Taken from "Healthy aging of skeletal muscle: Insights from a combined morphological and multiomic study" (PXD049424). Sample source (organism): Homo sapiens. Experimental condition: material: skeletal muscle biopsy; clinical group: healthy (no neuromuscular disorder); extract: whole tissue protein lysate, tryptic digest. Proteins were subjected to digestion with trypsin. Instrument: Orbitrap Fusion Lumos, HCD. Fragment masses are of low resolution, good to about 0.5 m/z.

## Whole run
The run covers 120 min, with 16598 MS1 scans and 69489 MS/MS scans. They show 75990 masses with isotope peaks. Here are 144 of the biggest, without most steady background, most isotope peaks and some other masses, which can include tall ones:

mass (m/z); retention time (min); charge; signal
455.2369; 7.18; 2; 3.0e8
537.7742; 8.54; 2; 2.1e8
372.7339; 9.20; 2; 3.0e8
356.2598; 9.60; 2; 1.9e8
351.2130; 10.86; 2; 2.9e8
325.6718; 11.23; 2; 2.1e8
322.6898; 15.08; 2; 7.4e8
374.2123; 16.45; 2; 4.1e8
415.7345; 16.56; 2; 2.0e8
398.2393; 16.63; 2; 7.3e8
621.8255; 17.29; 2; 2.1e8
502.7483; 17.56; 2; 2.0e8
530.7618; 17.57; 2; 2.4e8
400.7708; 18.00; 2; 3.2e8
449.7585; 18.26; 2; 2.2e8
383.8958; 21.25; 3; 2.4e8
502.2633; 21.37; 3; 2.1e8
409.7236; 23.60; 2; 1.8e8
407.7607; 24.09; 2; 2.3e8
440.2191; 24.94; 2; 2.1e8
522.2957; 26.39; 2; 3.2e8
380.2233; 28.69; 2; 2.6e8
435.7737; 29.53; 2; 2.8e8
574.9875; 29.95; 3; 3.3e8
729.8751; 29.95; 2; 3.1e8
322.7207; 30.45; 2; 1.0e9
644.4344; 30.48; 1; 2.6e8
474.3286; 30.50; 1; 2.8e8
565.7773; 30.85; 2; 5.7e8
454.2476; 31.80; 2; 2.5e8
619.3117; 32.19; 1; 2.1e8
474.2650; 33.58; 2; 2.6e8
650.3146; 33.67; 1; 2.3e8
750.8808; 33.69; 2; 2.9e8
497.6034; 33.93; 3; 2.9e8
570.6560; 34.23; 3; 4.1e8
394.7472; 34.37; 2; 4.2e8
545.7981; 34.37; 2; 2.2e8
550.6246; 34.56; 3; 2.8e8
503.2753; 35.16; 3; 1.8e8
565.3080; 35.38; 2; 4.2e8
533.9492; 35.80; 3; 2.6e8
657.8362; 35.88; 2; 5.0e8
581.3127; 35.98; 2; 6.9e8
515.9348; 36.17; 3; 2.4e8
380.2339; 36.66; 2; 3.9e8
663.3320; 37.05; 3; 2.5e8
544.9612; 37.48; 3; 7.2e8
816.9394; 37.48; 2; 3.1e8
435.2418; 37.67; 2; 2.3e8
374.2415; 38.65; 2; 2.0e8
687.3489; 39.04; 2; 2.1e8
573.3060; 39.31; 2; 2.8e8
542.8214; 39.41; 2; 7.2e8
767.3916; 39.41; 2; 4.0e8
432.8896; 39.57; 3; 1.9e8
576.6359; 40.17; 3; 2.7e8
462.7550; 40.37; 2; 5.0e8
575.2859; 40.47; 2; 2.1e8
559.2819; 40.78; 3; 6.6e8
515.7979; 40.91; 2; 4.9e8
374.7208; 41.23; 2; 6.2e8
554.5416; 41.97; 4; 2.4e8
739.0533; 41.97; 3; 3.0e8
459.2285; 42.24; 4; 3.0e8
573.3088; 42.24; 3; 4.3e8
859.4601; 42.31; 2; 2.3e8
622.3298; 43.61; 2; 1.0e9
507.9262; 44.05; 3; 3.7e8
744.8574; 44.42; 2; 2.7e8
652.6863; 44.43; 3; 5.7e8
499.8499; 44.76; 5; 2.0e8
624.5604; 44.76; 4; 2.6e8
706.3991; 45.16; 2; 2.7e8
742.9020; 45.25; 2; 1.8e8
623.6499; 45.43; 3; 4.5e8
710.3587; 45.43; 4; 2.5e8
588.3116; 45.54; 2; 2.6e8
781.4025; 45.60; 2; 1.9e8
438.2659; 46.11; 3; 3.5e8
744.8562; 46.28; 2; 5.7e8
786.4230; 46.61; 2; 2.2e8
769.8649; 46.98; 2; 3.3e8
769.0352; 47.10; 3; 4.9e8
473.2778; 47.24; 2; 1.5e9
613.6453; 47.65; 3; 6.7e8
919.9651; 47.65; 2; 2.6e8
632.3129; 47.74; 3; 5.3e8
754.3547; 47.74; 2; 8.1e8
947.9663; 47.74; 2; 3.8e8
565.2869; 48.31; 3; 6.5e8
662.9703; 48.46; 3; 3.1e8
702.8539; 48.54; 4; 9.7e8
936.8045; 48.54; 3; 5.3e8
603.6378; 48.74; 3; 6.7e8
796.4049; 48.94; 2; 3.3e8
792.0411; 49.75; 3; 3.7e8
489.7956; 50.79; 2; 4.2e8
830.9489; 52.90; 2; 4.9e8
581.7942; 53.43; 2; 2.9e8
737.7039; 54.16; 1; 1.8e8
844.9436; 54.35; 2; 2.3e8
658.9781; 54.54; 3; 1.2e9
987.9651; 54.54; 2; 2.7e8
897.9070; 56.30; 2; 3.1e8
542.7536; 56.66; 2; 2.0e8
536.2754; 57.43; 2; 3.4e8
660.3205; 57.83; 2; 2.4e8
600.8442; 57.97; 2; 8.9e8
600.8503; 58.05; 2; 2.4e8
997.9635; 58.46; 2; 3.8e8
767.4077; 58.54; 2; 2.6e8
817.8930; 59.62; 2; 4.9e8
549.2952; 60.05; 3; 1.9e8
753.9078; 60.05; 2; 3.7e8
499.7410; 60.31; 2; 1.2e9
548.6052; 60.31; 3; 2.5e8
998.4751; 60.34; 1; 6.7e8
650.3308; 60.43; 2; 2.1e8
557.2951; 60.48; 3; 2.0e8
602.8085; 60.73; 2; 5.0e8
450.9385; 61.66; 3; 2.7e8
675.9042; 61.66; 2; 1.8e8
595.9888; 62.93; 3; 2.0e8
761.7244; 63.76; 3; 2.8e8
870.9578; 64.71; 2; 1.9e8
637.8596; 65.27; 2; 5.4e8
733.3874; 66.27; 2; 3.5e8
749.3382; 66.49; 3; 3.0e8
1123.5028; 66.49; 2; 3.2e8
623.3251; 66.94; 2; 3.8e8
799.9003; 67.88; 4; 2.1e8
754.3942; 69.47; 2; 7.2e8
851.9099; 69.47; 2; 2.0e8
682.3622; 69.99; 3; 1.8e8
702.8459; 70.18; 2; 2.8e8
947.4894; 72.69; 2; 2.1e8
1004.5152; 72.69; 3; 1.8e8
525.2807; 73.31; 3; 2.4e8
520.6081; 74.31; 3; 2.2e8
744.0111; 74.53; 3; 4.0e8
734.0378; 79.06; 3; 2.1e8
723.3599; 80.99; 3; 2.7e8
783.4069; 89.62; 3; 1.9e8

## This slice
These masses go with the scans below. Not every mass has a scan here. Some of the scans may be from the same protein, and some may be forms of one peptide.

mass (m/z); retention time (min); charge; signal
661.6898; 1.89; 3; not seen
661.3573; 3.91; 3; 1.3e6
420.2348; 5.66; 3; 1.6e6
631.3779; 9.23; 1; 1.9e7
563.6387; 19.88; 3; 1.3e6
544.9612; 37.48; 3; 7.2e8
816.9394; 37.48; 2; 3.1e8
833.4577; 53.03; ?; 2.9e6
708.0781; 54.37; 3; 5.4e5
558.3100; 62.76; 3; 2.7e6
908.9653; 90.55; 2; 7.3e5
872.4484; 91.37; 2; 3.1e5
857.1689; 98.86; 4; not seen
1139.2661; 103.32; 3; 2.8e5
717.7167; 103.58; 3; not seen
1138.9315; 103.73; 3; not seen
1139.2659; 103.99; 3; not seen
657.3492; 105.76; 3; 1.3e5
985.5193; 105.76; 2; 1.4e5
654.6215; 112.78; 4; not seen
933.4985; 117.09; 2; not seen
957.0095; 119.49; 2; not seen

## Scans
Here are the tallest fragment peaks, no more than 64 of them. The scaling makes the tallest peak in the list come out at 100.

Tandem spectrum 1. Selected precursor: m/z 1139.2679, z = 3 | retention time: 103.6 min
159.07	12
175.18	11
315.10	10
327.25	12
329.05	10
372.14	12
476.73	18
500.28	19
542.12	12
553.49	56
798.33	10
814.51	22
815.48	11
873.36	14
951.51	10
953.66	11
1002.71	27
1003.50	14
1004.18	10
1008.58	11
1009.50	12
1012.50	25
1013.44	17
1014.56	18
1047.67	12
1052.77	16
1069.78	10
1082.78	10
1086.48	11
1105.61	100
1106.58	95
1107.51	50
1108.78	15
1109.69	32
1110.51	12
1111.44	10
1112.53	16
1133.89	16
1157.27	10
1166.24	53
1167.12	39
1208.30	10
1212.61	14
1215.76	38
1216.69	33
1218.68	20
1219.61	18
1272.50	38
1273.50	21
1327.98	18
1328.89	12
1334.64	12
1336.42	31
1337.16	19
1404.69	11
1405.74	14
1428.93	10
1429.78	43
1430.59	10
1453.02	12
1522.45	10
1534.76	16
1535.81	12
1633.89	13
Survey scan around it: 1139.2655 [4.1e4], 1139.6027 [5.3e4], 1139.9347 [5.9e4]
Best candidate: GLSDGEWQLVLNVWGKVEADIPGHGQ[+0.9840]EVLIR
Posterior probability: 65%
Source protein: Myoglobin (MB, P02144), if the peptide is right
Ions assigned: 1166.24 y21^2 | 1272.50 y23^2 | 1215.76 y22^2 | 1109.69 y20^2 | 1336.42 y24^2 | 500.28 y4 | 476.73 y8^2 | 1534.76 y14 | 1052.77 y19^2 | 873.36 b8 | 1405.74 y13 | 1633.89 y15 | 159.07 immonium W | 1009.50 y9 | 1535.81 y14 isotope | 1334.64 y12 | 175.18 y1 | 798.33 y7-17 | 1157.27 y21-18^2 | 1522.45 y27^2 | 1082.78 y29^3 | 315.10 y5^2

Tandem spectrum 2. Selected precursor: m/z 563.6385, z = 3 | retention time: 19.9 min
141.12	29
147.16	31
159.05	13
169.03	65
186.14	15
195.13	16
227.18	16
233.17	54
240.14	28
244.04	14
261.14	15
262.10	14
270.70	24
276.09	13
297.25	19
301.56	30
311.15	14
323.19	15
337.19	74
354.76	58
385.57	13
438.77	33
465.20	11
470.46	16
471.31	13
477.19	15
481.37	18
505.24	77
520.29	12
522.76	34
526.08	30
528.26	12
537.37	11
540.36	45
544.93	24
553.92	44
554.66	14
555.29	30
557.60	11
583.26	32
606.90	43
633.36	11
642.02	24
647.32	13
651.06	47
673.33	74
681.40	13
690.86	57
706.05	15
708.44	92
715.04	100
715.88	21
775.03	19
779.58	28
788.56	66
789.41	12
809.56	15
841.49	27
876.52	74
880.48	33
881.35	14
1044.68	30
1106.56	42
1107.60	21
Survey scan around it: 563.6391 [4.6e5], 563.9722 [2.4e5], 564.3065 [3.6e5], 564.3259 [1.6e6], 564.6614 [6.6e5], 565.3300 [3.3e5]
Best candidate: LFKGHPETLEKFDK
Posterior probability: 99%
Source protein: Myoglobin (MB, P02144)
Ions assigned: 715.04 y12^2 | 505.24 y8^2 | 337.19 y8^3 | 788.56 y13^2 | 233.17 a2 | 651.06 y11^2 | 553.92 y9^2 | 1106.56 y9 | 880.48 y7 | 583.26 b5 | 147.16 y1 | 526.08 y13^3 | 555.29 a5 | 779.58 y6 or y13-18^2 | 270.70 b7^3 | 544.93 y9-18^2 | 1107.60 y9 isotope | 195.13 b3^2 | 809.56 b7 | 477.19 y12^3 | 261.14 b2 | 881.35 y7 isotope | 537.37 y4

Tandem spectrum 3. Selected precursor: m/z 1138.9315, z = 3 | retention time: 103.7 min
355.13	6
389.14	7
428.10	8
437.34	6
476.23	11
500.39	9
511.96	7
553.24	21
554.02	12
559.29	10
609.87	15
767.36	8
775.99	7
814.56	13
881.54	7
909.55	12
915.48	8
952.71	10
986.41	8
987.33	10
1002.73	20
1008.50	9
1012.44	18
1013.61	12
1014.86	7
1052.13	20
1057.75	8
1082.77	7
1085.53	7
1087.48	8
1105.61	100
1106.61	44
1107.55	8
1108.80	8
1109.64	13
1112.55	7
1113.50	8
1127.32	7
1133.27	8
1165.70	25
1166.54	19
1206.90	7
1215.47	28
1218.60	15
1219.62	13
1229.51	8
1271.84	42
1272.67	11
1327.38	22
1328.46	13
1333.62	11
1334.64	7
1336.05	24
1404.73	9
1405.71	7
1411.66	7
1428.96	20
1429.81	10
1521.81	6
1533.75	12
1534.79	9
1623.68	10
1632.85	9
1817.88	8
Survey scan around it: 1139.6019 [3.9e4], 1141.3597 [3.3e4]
Best candidate: GLSDGEWQLVLNVWGKVEADIPGHGQEVLIR
Posterior probability: 99%
Source protein: Myoglobin (MB, P02144)
Ions assigned: 1105.61 y10 | 1106.61 y10 isotope | 1271.84 y23^2 | 1215.47 y22^2 | 1165.70 y21^2 | 1336.05 y24^2 | 553.24 y10^2 | 1428.96 y25^2 | 1052.13 y19^2 | 1002.73 y18^2 | 609.87 y11^2 | 1218.60 y11 | 814.56 y7 | 1219.62 y11 isotope | 909.55 y17^2 | 1533.75 y14 | 1333.62 y12 | 476.23 y8^2 | 559.29 b6 | 500.39 y4 | 1404.73 y13 | 1534.79 y14 isotope | 1008.50 y9 | 1632.85 y15 | 1817.88 y17 | 767.36 y14^2 | 986.41 b9 | 1087.48 y10-18 | 1334.64 y12 isotope | 1411.66 b13 | 1014.86 y27^3 | 1405.71 y13 isotope | 1085.53 b10 | 437.34 b8^2 | 1521.81 y27^2 | 355.13 b4-18

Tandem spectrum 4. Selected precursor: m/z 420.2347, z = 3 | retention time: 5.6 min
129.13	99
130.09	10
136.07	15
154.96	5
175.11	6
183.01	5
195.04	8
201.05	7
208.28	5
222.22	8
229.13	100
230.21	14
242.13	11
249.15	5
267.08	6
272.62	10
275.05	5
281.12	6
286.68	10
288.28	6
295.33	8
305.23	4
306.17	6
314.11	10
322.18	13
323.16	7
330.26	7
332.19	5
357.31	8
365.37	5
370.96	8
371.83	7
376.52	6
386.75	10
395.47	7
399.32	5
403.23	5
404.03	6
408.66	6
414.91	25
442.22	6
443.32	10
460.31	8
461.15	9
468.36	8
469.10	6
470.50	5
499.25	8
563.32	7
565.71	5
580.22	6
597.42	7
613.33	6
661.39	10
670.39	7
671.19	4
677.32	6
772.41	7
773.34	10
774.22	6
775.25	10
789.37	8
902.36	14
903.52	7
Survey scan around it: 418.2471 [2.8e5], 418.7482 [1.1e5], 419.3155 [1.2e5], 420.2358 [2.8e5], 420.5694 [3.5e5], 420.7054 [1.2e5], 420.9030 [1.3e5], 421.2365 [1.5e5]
Best candidate: KGHHEAEIKPL
Posterior probability: 50%
Runners-up: KGHHEAELKPL (50%)
I/L variants: identical fragment masses.
Source protein: Myoglobin (MB, P02144)
Ions assigned for the leading candidate: 229.13 y2 | 902.36 b8 | 357.31 y3 | 295.33 b5^2 | 789.37 b7 | 460.31 b4 | 903.52 b8 isotope | 670.39 y6 | 442.22 b4-18 | 306.17 b3-17 | 305.23 b3-18

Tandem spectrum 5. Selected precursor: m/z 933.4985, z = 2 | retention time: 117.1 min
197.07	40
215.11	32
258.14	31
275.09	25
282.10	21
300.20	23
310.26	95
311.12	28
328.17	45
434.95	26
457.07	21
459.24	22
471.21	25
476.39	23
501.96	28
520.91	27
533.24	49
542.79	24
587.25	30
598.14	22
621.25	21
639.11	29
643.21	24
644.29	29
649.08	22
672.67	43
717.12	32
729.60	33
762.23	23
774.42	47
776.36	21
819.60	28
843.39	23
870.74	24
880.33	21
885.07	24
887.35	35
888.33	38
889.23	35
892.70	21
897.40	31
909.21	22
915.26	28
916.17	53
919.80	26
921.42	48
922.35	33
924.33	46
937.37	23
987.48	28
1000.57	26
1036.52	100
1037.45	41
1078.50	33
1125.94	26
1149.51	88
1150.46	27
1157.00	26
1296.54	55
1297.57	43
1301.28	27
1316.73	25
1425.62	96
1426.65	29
Best candidate: LTLLEFLDFLQEEQK
Posterior probability: 99%
Source protein: 1-phosphatidylinositol 4,5-bisphosphate phosphodiesterase delta-4 (PLCD4, Q9BRC7)
Ions assigned: 1036.52 y8 | 1425.62 y11 | 310.26 b3-18 | 1149.51 y9 | 1296.54 y10 | 533.24 y4 | 921.42 y7 | 774.42 y6 | 924.33 p-18^2 | 328.17 b3 | 1297.57 y10 isotope | 1037.45 y8 isotope | 197.07 b2-18 | 922.35 y7 isotope | 215.11 b2 | 258.14 y2-17 | 644.29 y5-17 | 1426.65 y11 isotope | 1150.46 y9 isotope | 1316.73 b11-17 | 275.09 y2 | 643.21 y5-18 | 300.20 a3

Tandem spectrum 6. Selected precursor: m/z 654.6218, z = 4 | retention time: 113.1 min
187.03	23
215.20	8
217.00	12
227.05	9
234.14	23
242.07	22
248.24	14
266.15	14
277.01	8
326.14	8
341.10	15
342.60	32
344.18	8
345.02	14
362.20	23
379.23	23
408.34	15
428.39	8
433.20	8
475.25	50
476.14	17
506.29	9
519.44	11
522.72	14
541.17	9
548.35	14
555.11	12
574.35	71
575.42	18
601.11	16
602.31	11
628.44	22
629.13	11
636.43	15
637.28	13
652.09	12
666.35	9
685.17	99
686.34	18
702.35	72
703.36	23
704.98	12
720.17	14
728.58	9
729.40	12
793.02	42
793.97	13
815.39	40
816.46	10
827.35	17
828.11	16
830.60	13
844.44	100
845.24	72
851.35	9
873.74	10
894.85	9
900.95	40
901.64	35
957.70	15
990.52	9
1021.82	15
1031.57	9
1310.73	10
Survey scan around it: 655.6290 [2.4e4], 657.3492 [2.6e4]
Best candidate: HKIPVKYLEFISECIIQVLQSK
Posterior probability: 99%
Source protein: Myoglobin (MB, P02144)
Ions assigned: 844.44 b14^2 | 685.17 b11^2 | 702.35 y6 | 574.35 y5 | 475.25 y4 | 793.02 b13^2 | 815.39 y7 | 900.95 b15^2 | 362.20 y3 | 379.23 b3 | 234.14 y2 | 628.44 b10^2 | 476.14 y4 isotope | 957.70 b16^2 | 1021.82 b17^2 | 408.34 y7^2 | 266.15 b2 | 816.46 y7 isotope | 728.58 b12^2 | 1031.57 y9 | 344.18 y3-18

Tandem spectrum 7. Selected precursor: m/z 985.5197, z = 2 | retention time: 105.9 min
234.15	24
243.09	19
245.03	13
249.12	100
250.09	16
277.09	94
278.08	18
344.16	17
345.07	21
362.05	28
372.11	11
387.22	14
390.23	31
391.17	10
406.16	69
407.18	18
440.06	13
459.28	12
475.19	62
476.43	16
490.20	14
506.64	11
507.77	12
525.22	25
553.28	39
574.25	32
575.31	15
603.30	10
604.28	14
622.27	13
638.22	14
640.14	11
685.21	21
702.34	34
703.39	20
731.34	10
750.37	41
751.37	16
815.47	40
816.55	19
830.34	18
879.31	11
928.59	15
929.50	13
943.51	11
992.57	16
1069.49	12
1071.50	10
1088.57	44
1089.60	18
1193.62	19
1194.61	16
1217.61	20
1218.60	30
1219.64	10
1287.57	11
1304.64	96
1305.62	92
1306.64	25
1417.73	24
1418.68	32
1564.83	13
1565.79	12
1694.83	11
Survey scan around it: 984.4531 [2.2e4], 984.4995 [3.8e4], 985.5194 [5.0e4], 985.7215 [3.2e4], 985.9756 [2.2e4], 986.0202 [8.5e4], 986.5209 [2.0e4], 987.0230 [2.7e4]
Against scan 6, this peptide measures about 645.43 Da lighter. Shared peaks include that scan's y2, y3, y4, y5, y6 and y7.
Best candidate: YLEFISEC[+57.0215]IIQVLQSK
Posterior probability: 99%
Source protein: Myoglobin (MB, P02144)
Ions assigned: 249.12 a2 | 1304.64 y11 | 277.09 b2 | 1305.62 y11 isotope | 406.16 b3 | 475.19 y4 | 1088.57 y9 | 815.47 y7 | 553.28 b4 | 702.34 y6 | 574.25 y5 | 362.05 y3 | 525.22 a4 | 234.15 y2 | 1417.73 y12 | 345.07 y3-17 | 1217.61 y10 | 703.39 y6 isotope | 816.55 y7 isotope | 1089.60 y9 isotope | 407.18 b3 isotope | 344.16 y3-18 | 575.31 y5 isotope | 928.59 y8 | 638.22 a5 | 1564.83 y13 | 1565.79 y13 isotope | 1287.57 y11-17 | 1071.50 y9-17

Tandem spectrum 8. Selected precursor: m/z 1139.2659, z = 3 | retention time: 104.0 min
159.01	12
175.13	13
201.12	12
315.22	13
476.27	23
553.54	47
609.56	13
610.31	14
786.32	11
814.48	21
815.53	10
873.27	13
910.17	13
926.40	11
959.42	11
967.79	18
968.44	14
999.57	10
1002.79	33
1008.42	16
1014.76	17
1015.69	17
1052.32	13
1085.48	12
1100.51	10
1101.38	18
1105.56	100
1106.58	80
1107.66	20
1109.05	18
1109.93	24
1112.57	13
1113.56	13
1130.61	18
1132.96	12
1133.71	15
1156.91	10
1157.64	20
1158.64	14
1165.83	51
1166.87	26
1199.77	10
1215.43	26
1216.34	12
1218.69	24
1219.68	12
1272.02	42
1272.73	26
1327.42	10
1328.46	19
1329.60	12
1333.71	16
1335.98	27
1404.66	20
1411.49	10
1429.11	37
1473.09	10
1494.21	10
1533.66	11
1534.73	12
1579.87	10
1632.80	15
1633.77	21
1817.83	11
Best candidate: GLSDGEWQLVLNVWGKVEADIPGHGQEVLIR selected as M+1
Posterior probability: 85%
Source protein: Myoglobin (MB, P02144)
Ions assigned: 1105.56 y10 | 1106.58 y10 isotope | 1165.83 y21^2 | 553.54 y10^2 | 1272.02 y23^2 | 1429.11 y25^2 | 1002.79 y18^2 | 1335.98 y24^2 | 1215.43 y22^2 | 1218.69 y11 | 476.27 y8^2 | 814.48 y7 | 1404.66 y13 | 1109.05 y20^2 | 1008.42 y9 | 1333.71 y12 | 1632.80 y15 | 968.44 b9-18 | 1052.32 y19^2 | 175.13 y1 | 873.27 b8 | 315.22 y5^2 | 1132.96 p-18^3 | 1534.73 y14 isotope | 1085.48 b10 | 1219.68 y11 isotope | 159.01 immonium W | 201.12 y3^2 | 1533.66 y14 | 1817.83 y17 | 815.53 y7 isotope

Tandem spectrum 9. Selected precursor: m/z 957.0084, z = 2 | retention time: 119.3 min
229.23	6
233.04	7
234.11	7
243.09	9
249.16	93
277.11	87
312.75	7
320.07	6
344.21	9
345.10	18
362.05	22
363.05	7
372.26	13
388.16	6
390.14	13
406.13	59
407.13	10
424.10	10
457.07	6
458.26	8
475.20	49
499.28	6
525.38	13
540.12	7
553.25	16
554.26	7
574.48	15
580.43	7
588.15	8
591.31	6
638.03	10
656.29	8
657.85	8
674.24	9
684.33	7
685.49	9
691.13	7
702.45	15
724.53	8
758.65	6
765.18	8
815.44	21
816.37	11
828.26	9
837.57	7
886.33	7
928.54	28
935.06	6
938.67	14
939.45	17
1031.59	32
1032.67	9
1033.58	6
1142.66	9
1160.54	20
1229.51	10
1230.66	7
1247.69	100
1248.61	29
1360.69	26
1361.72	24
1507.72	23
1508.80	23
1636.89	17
Against scan 7, this peptide measures about 57.02 Da lighter. The peaks in common include scan 7's b4, y2, y3, y4, y5, y6, y7 and y8. Shifted by that mass: scan 7's y9 to 1031.59, y10 to 1160.54, y11 to 1247.69, y12 to 1360.69, y13 to 1507.72.
Best candidate: YLEFISECIIQVLQSK
Posterior probability: 99%
Source protein: Myoglobin (MB, P02144)
Ions assigned: 1247.69 y11 | 249.16 a2 | 277.11 b2 | 406.13 b3 | 475.20 y4 | 1031.59 y9 | 1248.61 y11 isotope | 928.54 y8 | 1360.69 y12 | 1361.72 y12 isotope | 1508.80 y13 isotope | 1507.72 y13 | 362.05 y3 | 815.44 y7 | 1160.54 y10 | 345.10 y3-17 | 1636.89 y14 | 553.25 b4 | 574.48 y5 | 702.45 y6 | 816.37 y7 isotope | 407.13 b3 isotope | 1142.66 y10-18 | 344.21 y3-18 | 1032.67 y9 isotope | 458.26 y4-17 | 363.05 y3 isotope | 554.26 b4 isotope | 234.11 y2 | 684.33 y6-18 | 388.16 b3-18

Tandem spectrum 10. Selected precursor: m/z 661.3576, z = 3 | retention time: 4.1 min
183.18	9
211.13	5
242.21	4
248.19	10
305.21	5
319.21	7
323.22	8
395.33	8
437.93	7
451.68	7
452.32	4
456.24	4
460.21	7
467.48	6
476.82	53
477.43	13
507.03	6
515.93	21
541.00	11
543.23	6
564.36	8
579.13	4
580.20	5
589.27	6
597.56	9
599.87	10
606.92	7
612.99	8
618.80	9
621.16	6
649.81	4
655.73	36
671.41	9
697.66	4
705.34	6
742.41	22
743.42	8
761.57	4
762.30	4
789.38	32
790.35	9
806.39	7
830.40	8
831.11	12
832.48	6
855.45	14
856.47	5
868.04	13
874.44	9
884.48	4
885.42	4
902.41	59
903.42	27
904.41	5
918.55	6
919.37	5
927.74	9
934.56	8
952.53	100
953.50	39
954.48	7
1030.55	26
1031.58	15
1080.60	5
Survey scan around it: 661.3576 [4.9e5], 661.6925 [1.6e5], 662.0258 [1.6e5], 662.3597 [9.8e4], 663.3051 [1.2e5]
Best candidate: KGHHEAEIKPLAQSHATK
Posterior probability: 80%
Runners-up: KGHHEAELKPLAQSHATK (20%)
I/L variants: identical fragment masses.
Source protein: Myoglobin (MB, P02144)
Ions assigned for the leading candidate: 952.53 y9 | 902.41 b8 | 476.82 y9^2 | 953.50 y9 isotope | 655.73 p-18^3 | 789.38 b7 | 903.42 b8 isotope | 1030.55 b9 | 742.41 y7 | 515.93 b9^2 | 1031.58 b9 isotope | 855.45 y8 | 868.04 b16^2 | 541.00 y10^2 | 248.19 y2 | 599.87 y16^3 | 790.35 b7 isotope | 874.44 a8 | 927.74 y17^2 | 597.56 y11^2 | 618.80 y17^3 | 671.41 y6 | 395.33 b7^2 | 934.56 y9-18 | 743.42 y7 isotope | 830.40 y15^2 | 564.36 b10^2 | 323.22 b3 | 319.21 y3 | 460.21 b4 | 543.23 y5 | 589.27 b5 | 832.48 b15^2 | 856.47 y8 isotope | 1080.60 y10 | 305.21 b3-18 | 884.48 b8-18 | 456.24 y4

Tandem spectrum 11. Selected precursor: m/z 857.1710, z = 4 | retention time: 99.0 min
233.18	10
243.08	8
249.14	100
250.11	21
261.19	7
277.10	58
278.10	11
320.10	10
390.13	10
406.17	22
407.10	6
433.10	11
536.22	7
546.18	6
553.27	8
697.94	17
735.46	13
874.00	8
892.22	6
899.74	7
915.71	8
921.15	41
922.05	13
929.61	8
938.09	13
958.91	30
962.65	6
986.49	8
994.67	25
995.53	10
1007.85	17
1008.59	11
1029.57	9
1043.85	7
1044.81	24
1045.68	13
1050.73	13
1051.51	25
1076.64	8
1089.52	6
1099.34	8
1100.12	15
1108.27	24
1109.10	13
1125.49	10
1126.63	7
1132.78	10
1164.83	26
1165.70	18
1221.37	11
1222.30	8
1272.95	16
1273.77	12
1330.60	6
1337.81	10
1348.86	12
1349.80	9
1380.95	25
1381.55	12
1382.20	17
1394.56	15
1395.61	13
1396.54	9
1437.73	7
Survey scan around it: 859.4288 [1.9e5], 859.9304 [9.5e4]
Relative to scan 7, this peptide measures about 1455.63 Da heavier. Shared peaks include that scan's b2, b3 and b4.
Best candidate: YLEFISECIIQVLQSKHPGDFGADAQGAM[+15.9949]NK
Posterior probability: 80%
Runners-up: YLEFISECIIQVLQSKHP[+15.9949]GDFGADAQGAMNK (15%)
The site of the modification is ambiguous.
Source protein: Myoglobin (MB, P02144)
Ions assigned for the leading candidate: 249.14 a2 | 277.10 b2 | 1164.83 y22^2 | 994.67 y19^2 | 1380.95 y26^2 | 1108.27 y21^2 | 406.17 b3 | 697.94 y14^2 | 1272.95 y24^2 | 1394.56 y14 | 1395.61 y14 isotope | 938.09 y18^2 | 1050.73 y29^3 | 1381.55 b25^2 | 1221.37 y23^2 | 1125.49 y11 | 390.13 y3-18 | 874.00 y17^2 | 553.27 b4 | 243.08 y2-18 | 536.22 y5 | 1043.85 y20^2 | 1126.63 y11 isotope | 261.19 y2 | 407.10 b3 isotope

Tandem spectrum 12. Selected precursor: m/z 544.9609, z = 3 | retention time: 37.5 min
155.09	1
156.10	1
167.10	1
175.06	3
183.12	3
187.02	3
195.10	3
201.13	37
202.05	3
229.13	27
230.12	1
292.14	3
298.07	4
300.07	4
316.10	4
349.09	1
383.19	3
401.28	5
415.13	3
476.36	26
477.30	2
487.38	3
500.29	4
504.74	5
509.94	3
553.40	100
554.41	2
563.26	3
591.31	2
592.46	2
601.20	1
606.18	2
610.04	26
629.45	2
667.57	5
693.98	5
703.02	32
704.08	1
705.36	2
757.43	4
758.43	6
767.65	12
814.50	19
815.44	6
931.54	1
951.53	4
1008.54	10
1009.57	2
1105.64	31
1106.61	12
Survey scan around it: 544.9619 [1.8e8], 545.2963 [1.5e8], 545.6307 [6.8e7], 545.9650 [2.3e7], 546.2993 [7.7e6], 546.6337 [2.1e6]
Compared with scan 3, the neutral mass is about 1781.91 Da lighter. The peaks in common include that scan's y7, y8^2, y9, y10, y10^2, y11^2 and y14^2.
Best candidate: VEADIPGHGQEVLIR
Posterior probability: 99%
Source protein: Myoglobin (MB, P02144)
Ions assigned: 553.40 y10^2 | 201.13 a2 | 703.02 y13^2 | 1105.64 y10 | 229.13 b2 | 476.36 y8^2 | 610.04 y11^2 | 814.50 y7 | 1106.61 y10 isotope | 767.65 y14^2 | 1008.54 y9 | 815.44 y7 isotope | 758.43 y14-18^2 | 401.28 y3 | 667.57 y12^2 | 504.74 y9^2 | 693.98 y13-18^2 | 951.53 y8 | 300.07 b3 | 757.43 y6 | 383.19 y3-18 | 175.06 y1 | 415.13 b4 | 629.45 y5 | 1009.57 y9 isotope

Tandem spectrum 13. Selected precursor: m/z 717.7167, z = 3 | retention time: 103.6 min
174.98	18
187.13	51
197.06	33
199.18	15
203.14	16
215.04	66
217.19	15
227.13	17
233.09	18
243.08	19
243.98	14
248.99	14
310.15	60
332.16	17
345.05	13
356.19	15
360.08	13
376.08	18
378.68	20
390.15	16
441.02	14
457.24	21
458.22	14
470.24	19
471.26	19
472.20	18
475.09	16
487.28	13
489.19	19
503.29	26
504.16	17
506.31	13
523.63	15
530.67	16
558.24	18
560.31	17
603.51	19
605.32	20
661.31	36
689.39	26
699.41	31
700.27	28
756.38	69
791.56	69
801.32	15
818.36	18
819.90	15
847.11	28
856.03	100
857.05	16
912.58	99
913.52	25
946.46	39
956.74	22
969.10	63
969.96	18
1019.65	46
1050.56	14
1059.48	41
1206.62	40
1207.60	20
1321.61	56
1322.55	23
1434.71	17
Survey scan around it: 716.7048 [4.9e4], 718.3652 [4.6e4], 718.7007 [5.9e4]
Compared with scan 5, the neutral mass is about 285.15 Da heavier. Recurring here: scan 5's b2. Shifted by that mass: scan 5's y2 to 560.31 (y4 here), y4 to 818.36 (y6 here), y6 to 1059.48 (y8 here), y7 to 1206.62 (y9 here), y8 to 1321.61 (y10 here).
Best candidate: LTLLEFLDFLQEEQKER
Posterior probability: 99%
Source protein: 1-phosphatidylinositol 4,5-bisphosphate phosphodiesterase delta-4 (PLCD4, Q9BRC7)
Ions assigned: 856.03 y13^2 | 912.58 y14^2 | 791.56 y12^2 | 215.04 b2 | 969.10 y15^2 | 310.15 b3-18 | 1321.61 y10 | 187.13 a2 | 1019.65 y16^2 | 1059.48 y8 | 1206.62 y9 | 946.46 y7 | 661.31 y10^2 | 197.06 b2-18 | 699.41 b6-18 | 689.39 y5 | 1322.55 y10 isotope | 1207.60 y9 isotope | 603.51 b10^2 | 174.98 y1 | 818.36 y6 | 560.31 y4 | 1434.71 y11 | 530.67 y8^2 | 801.32 y6-17

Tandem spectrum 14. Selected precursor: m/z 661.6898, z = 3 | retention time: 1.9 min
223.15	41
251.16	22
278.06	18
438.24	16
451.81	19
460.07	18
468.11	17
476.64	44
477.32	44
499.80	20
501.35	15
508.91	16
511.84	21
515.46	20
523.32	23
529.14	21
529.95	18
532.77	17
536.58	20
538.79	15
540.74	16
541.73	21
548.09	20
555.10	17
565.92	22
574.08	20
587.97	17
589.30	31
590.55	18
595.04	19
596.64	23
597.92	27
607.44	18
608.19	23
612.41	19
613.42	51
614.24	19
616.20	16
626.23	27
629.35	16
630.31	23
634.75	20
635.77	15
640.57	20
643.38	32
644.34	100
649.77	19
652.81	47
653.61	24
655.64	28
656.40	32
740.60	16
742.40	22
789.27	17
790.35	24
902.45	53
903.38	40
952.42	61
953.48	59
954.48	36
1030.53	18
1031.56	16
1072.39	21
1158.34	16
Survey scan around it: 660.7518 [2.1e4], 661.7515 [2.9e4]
Best candidate: KGHHEAEIKPLAQSHATK selected as M+1
Posterior probability: 35%
Source protein: Myoglobin (MB, P02144), if the peptide is right
Ions assigned: 952.42 y9 | 902.45 b8 | 476.64 y9^2 | 643.38 b6-17 | 656.40 b12^2 | 589.30 b5 | 655.64 p-18^3 | 742.40 y7 | 451.81 b8^2 | 1030.53 b9 | 460.07 b4 | 789.27 b7 | 438.24 y4-18 or b12^3 | 540.74 y10^2

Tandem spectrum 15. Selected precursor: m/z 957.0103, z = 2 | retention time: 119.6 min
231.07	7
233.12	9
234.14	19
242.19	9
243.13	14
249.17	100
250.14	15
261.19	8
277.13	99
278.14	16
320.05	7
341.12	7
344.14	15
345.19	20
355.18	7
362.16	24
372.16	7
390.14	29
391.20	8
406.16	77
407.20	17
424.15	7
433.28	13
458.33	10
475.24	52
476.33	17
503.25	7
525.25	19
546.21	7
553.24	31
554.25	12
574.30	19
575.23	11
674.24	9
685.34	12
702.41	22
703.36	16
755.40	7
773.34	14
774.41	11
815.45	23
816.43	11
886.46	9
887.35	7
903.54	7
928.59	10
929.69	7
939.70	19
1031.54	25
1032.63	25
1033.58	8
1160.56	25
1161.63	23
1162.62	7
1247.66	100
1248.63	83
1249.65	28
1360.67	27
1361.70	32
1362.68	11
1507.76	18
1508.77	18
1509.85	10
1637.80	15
Same precursor as scan 9 and at about the same time. Recurring here: scan 9's y6, y7, y8, y9, y10, y11, y12 and y13.
Best candidate: YLEFISECIIQVLQSK
Posterior probability: 99%
Source protein: Myoglobin (MB, P02144)
Ions assigned: 249.17 a2 | 1247.66 y11 | 277.13 b2 | 1248.63 y11 isotope | 406.16 b3 | 475.24 y4 | 553.24 b4 | 1360.67 y12 | 1031.54 y9 | 1160.56 y10 | 362.16 y3 | 815.45 y7 | 1161.63 y10 isotope | 702.41 y6 | 345.19 y3-17 | 525.25 a4 | 574.30 y5 | 234.14 y2 | 1508.77 y13 isotope | 1507.76 y13 | 476.33 y4 isotope | 407.20 b3 isotope | 344.14 y3-18 | 685.34 y6-17 | 554.25 b4 isotope | 816.43 y7 isotope | 928.59 y8 | 929.69 y8 isotope

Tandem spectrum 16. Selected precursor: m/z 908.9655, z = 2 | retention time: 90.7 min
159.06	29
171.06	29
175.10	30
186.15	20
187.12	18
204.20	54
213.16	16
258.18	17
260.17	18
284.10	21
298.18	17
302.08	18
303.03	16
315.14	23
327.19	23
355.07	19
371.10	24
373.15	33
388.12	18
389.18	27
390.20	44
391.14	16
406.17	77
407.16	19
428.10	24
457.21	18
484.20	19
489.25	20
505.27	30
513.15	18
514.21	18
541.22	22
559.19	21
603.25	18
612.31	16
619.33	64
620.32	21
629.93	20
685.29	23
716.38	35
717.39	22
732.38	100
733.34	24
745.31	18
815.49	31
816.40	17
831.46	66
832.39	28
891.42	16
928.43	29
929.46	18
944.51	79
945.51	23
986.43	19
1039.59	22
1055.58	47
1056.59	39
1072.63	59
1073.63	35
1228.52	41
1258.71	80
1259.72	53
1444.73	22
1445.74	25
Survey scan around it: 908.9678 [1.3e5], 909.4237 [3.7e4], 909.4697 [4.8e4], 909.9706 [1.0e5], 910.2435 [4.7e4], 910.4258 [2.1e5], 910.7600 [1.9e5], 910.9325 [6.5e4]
Relative to scan 3, the neutral mass is about 1597.86 Da lighter. Recurring here: scan 3's b6 and b9. Shifted by that mass, divided by the ion's charge: that scan's y25^2 to 629.93 (y10^2 here).
Best candidate: GLSDGEWQLVLNVW[+15.9949]GK
Posterior probability: 75%
Source protein: Myoglobin (MB, P02144), if the peptide is right
Ions assigned: 732.38 y6 | 1258.71 y10 | 944.51 y8 | 406.17 y3 | 831.46 y7 | 619.33 y5 | 1072.63 y9 | 204.20 y2 | 1259.72 y10 isotope | 1055.58 y9-17 | 1056.59 y9-17 isotope | 1073.63 y9 isotope | 373.15 b4 | 505.27 y4 | 171.06 b2 | 159.06 immonium W | 832.39 y7 isotope | 389.18 y3-17 | 1445.74 y12 isotope | 733.34 y6 isotope | 945.51 y8 isotope | 541.22 b6-18 | 1444.73 y12 | 559.19 b6 | 620.32 y5 isotope | 629.93 y10^2 | 186.15 y2-18 | 355.07 b4-18 | 407.16 y3 isotope | 986.43 b9 | 388.12 y3-18 | 745.31 b7 | 258.18 b3

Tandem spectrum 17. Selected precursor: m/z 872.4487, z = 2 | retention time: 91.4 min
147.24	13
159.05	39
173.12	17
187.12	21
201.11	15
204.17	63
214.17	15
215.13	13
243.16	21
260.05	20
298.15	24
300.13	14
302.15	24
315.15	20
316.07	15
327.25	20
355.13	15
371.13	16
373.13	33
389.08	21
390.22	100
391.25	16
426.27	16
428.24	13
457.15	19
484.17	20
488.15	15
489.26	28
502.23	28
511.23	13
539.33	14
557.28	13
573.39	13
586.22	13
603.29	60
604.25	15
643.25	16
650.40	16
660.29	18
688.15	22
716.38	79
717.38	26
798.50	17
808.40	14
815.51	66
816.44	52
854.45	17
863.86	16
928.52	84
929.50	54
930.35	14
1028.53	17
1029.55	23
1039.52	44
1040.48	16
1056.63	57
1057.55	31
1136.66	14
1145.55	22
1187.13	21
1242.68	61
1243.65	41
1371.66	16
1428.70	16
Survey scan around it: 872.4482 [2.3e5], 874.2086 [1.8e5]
Best candidate: LSDGEWQLVLNVWGK
Posterior probability: 90%
Source protein: Myoglobin (MB, P02144)
Ions assigned: 390.22 y3 | 928.52 y8 | 716.38 y6 | 815.51 y7 | 204.17 y2 | 1242.68 y10 | 603.29 y5 | 1056.63 y9 | 1243.65 y10 isotope | 159.05 immonium W | 373.13 b4 | 1057.55 y9 isotope | 489.26 y4 | 502.23 b5 | 717.38 y6 isotope | 298.15 b3-18 | 688.15 b6 | 187.12 y2-17 | 484.17 b5-18 | 660.29 a6 | 1028.53 b9 | 173.12 a2 | 1428.70 y12 | 391.25 y3 isotope | 1371.66 y11 | 604.25 y5 isotope | 355.13 b4-18 | 201.11 b2 | 586.22 y5-17 | 147.24 y1

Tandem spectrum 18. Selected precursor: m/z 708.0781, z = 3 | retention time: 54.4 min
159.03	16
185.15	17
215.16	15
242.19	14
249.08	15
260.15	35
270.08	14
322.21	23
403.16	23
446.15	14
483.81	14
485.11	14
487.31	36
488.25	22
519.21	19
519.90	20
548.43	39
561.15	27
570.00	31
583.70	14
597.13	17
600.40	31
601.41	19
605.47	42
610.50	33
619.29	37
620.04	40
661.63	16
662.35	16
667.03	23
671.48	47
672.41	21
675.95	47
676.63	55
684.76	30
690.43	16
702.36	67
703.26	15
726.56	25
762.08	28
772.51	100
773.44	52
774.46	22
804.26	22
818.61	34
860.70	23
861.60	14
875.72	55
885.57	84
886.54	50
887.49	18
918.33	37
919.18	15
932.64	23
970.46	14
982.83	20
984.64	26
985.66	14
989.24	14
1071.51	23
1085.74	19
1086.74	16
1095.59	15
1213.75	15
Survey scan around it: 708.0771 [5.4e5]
Best candidate: ASEDLKKHGATVLTALGGILK
Posterior probability: 99%
Source protein: Myoglobin (MB, P02144)
Ions assigned: 772.51 y8 | 885.57 y9 | 702.36 p-18^3 | 875.72 b18^2 | 773.44 y8 isotope | 886.54 y9 isotope | 671.48 y7 | 675.95 y14^2 or b13^2 | 619.29 b12^2 | 918.33 y18^2 | 487.31 y5 | 260.15 y2 | 818.61 b16^2 | 610.50 b12-18^2 | 600.40 y6 | 570.00 b11^2 | 684.76 y20^3 | 762.08 b15^2 | 984.64 y10 | 726.56 b14^2 | 403.16 b4 | 860.70 y17^2 | 667.03 b13-18^2 or y14-18^2 | 804.26 y16^2 | 672.41 y7 isotope | 982.83 y19^2 | 519.21 b10^2 | 1085.74 y11 | 159.03 b2 | 1086.74 y11 isotope | 1213.75 y13 | 985.66 y10 isotope | 242.19 y2-18 | 483.81 b9^2 or y10-18^2 | 270.08 b3-18

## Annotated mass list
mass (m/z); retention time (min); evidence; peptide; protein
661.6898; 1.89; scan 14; KGHHEAEIKPLAQSHATK selected as M+1 (only a guess); MB, if the peptide is right
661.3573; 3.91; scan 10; KGHHEAEIKPLAQSHATK (I or L uncertain); MB
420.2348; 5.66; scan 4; KGHHEAEIKPL (I or L uncertain); MB
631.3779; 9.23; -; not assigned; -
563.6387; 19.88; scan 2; LFKGHPETLEKFDK; MB
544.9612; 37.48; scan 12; VEADIPGHGQEVLIR; MB
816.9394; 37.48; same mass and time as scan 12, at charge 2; VEADIPGHGQEVLIR; MB
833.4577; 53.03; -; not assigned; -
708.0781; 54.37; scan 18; ASEDLKKHGATVLTALGGILK; MB
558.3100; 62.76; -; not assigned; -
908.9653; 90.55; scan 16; GLSDGEWQLVLNVW[+15.9949]GK (uncertain); MB, if the peptide is right
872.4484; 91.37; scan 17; LSDGEWQLVLNVWGK; MB
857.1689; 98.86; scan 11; YLEFISECIIQVLQSKHPGDFGADAQGAM[+15.9949]NK (site uncertain); MB
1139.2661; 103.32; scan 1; GLSDGEWQLVLNVWGKVEADIPGHGQ[+0.9840]EVLIR (uncertain); MB, if the peptide is right
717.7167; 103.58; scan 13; LTLLEFLDFLQEEQKER; PLCD4
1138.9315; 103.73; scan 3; GLSDGEWQLVLNVWGKVEADIPGHGQEVLIR; MB
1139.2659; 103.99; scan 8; GLSDGEWQLVLNVWGKVEADIPGHGQEVLIR selected as M+1; MB
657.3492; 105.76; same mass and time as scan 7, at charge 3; YLEFISEC[+57.0215]IIQVLQSK; MB
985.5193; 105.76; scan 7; YLEFISEC[+57.0215]IIQVLQSK; MB
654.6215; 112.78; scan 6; HKIPVKYLEFISECIIQVLQSK; MB
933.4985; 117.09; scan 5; LTLLEFLDFLQEEQK; PLCD4
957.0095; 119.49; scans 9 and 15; YLEFISECIIQVLQSK; MB

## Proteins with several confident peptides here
- Scans 2, 3, 4, 6, 7, 8, 9, 10, 11, 12, 15, 17 and 18: 10 peptides of Myoglobin (MB, P02144). These scans cover residues 2-46, 58-78 and 80-134 of its 154 residues. Scans 1, 14 and 16 may belong here too.
- Scans 5 and 13: 2 peptides of 1-phosphatidylinositol 4,5-bisphosphate phosphodiesterase delta-4 (PLCD4, Q9BRC7). These scans cover residues 222-238 of its 762 residues.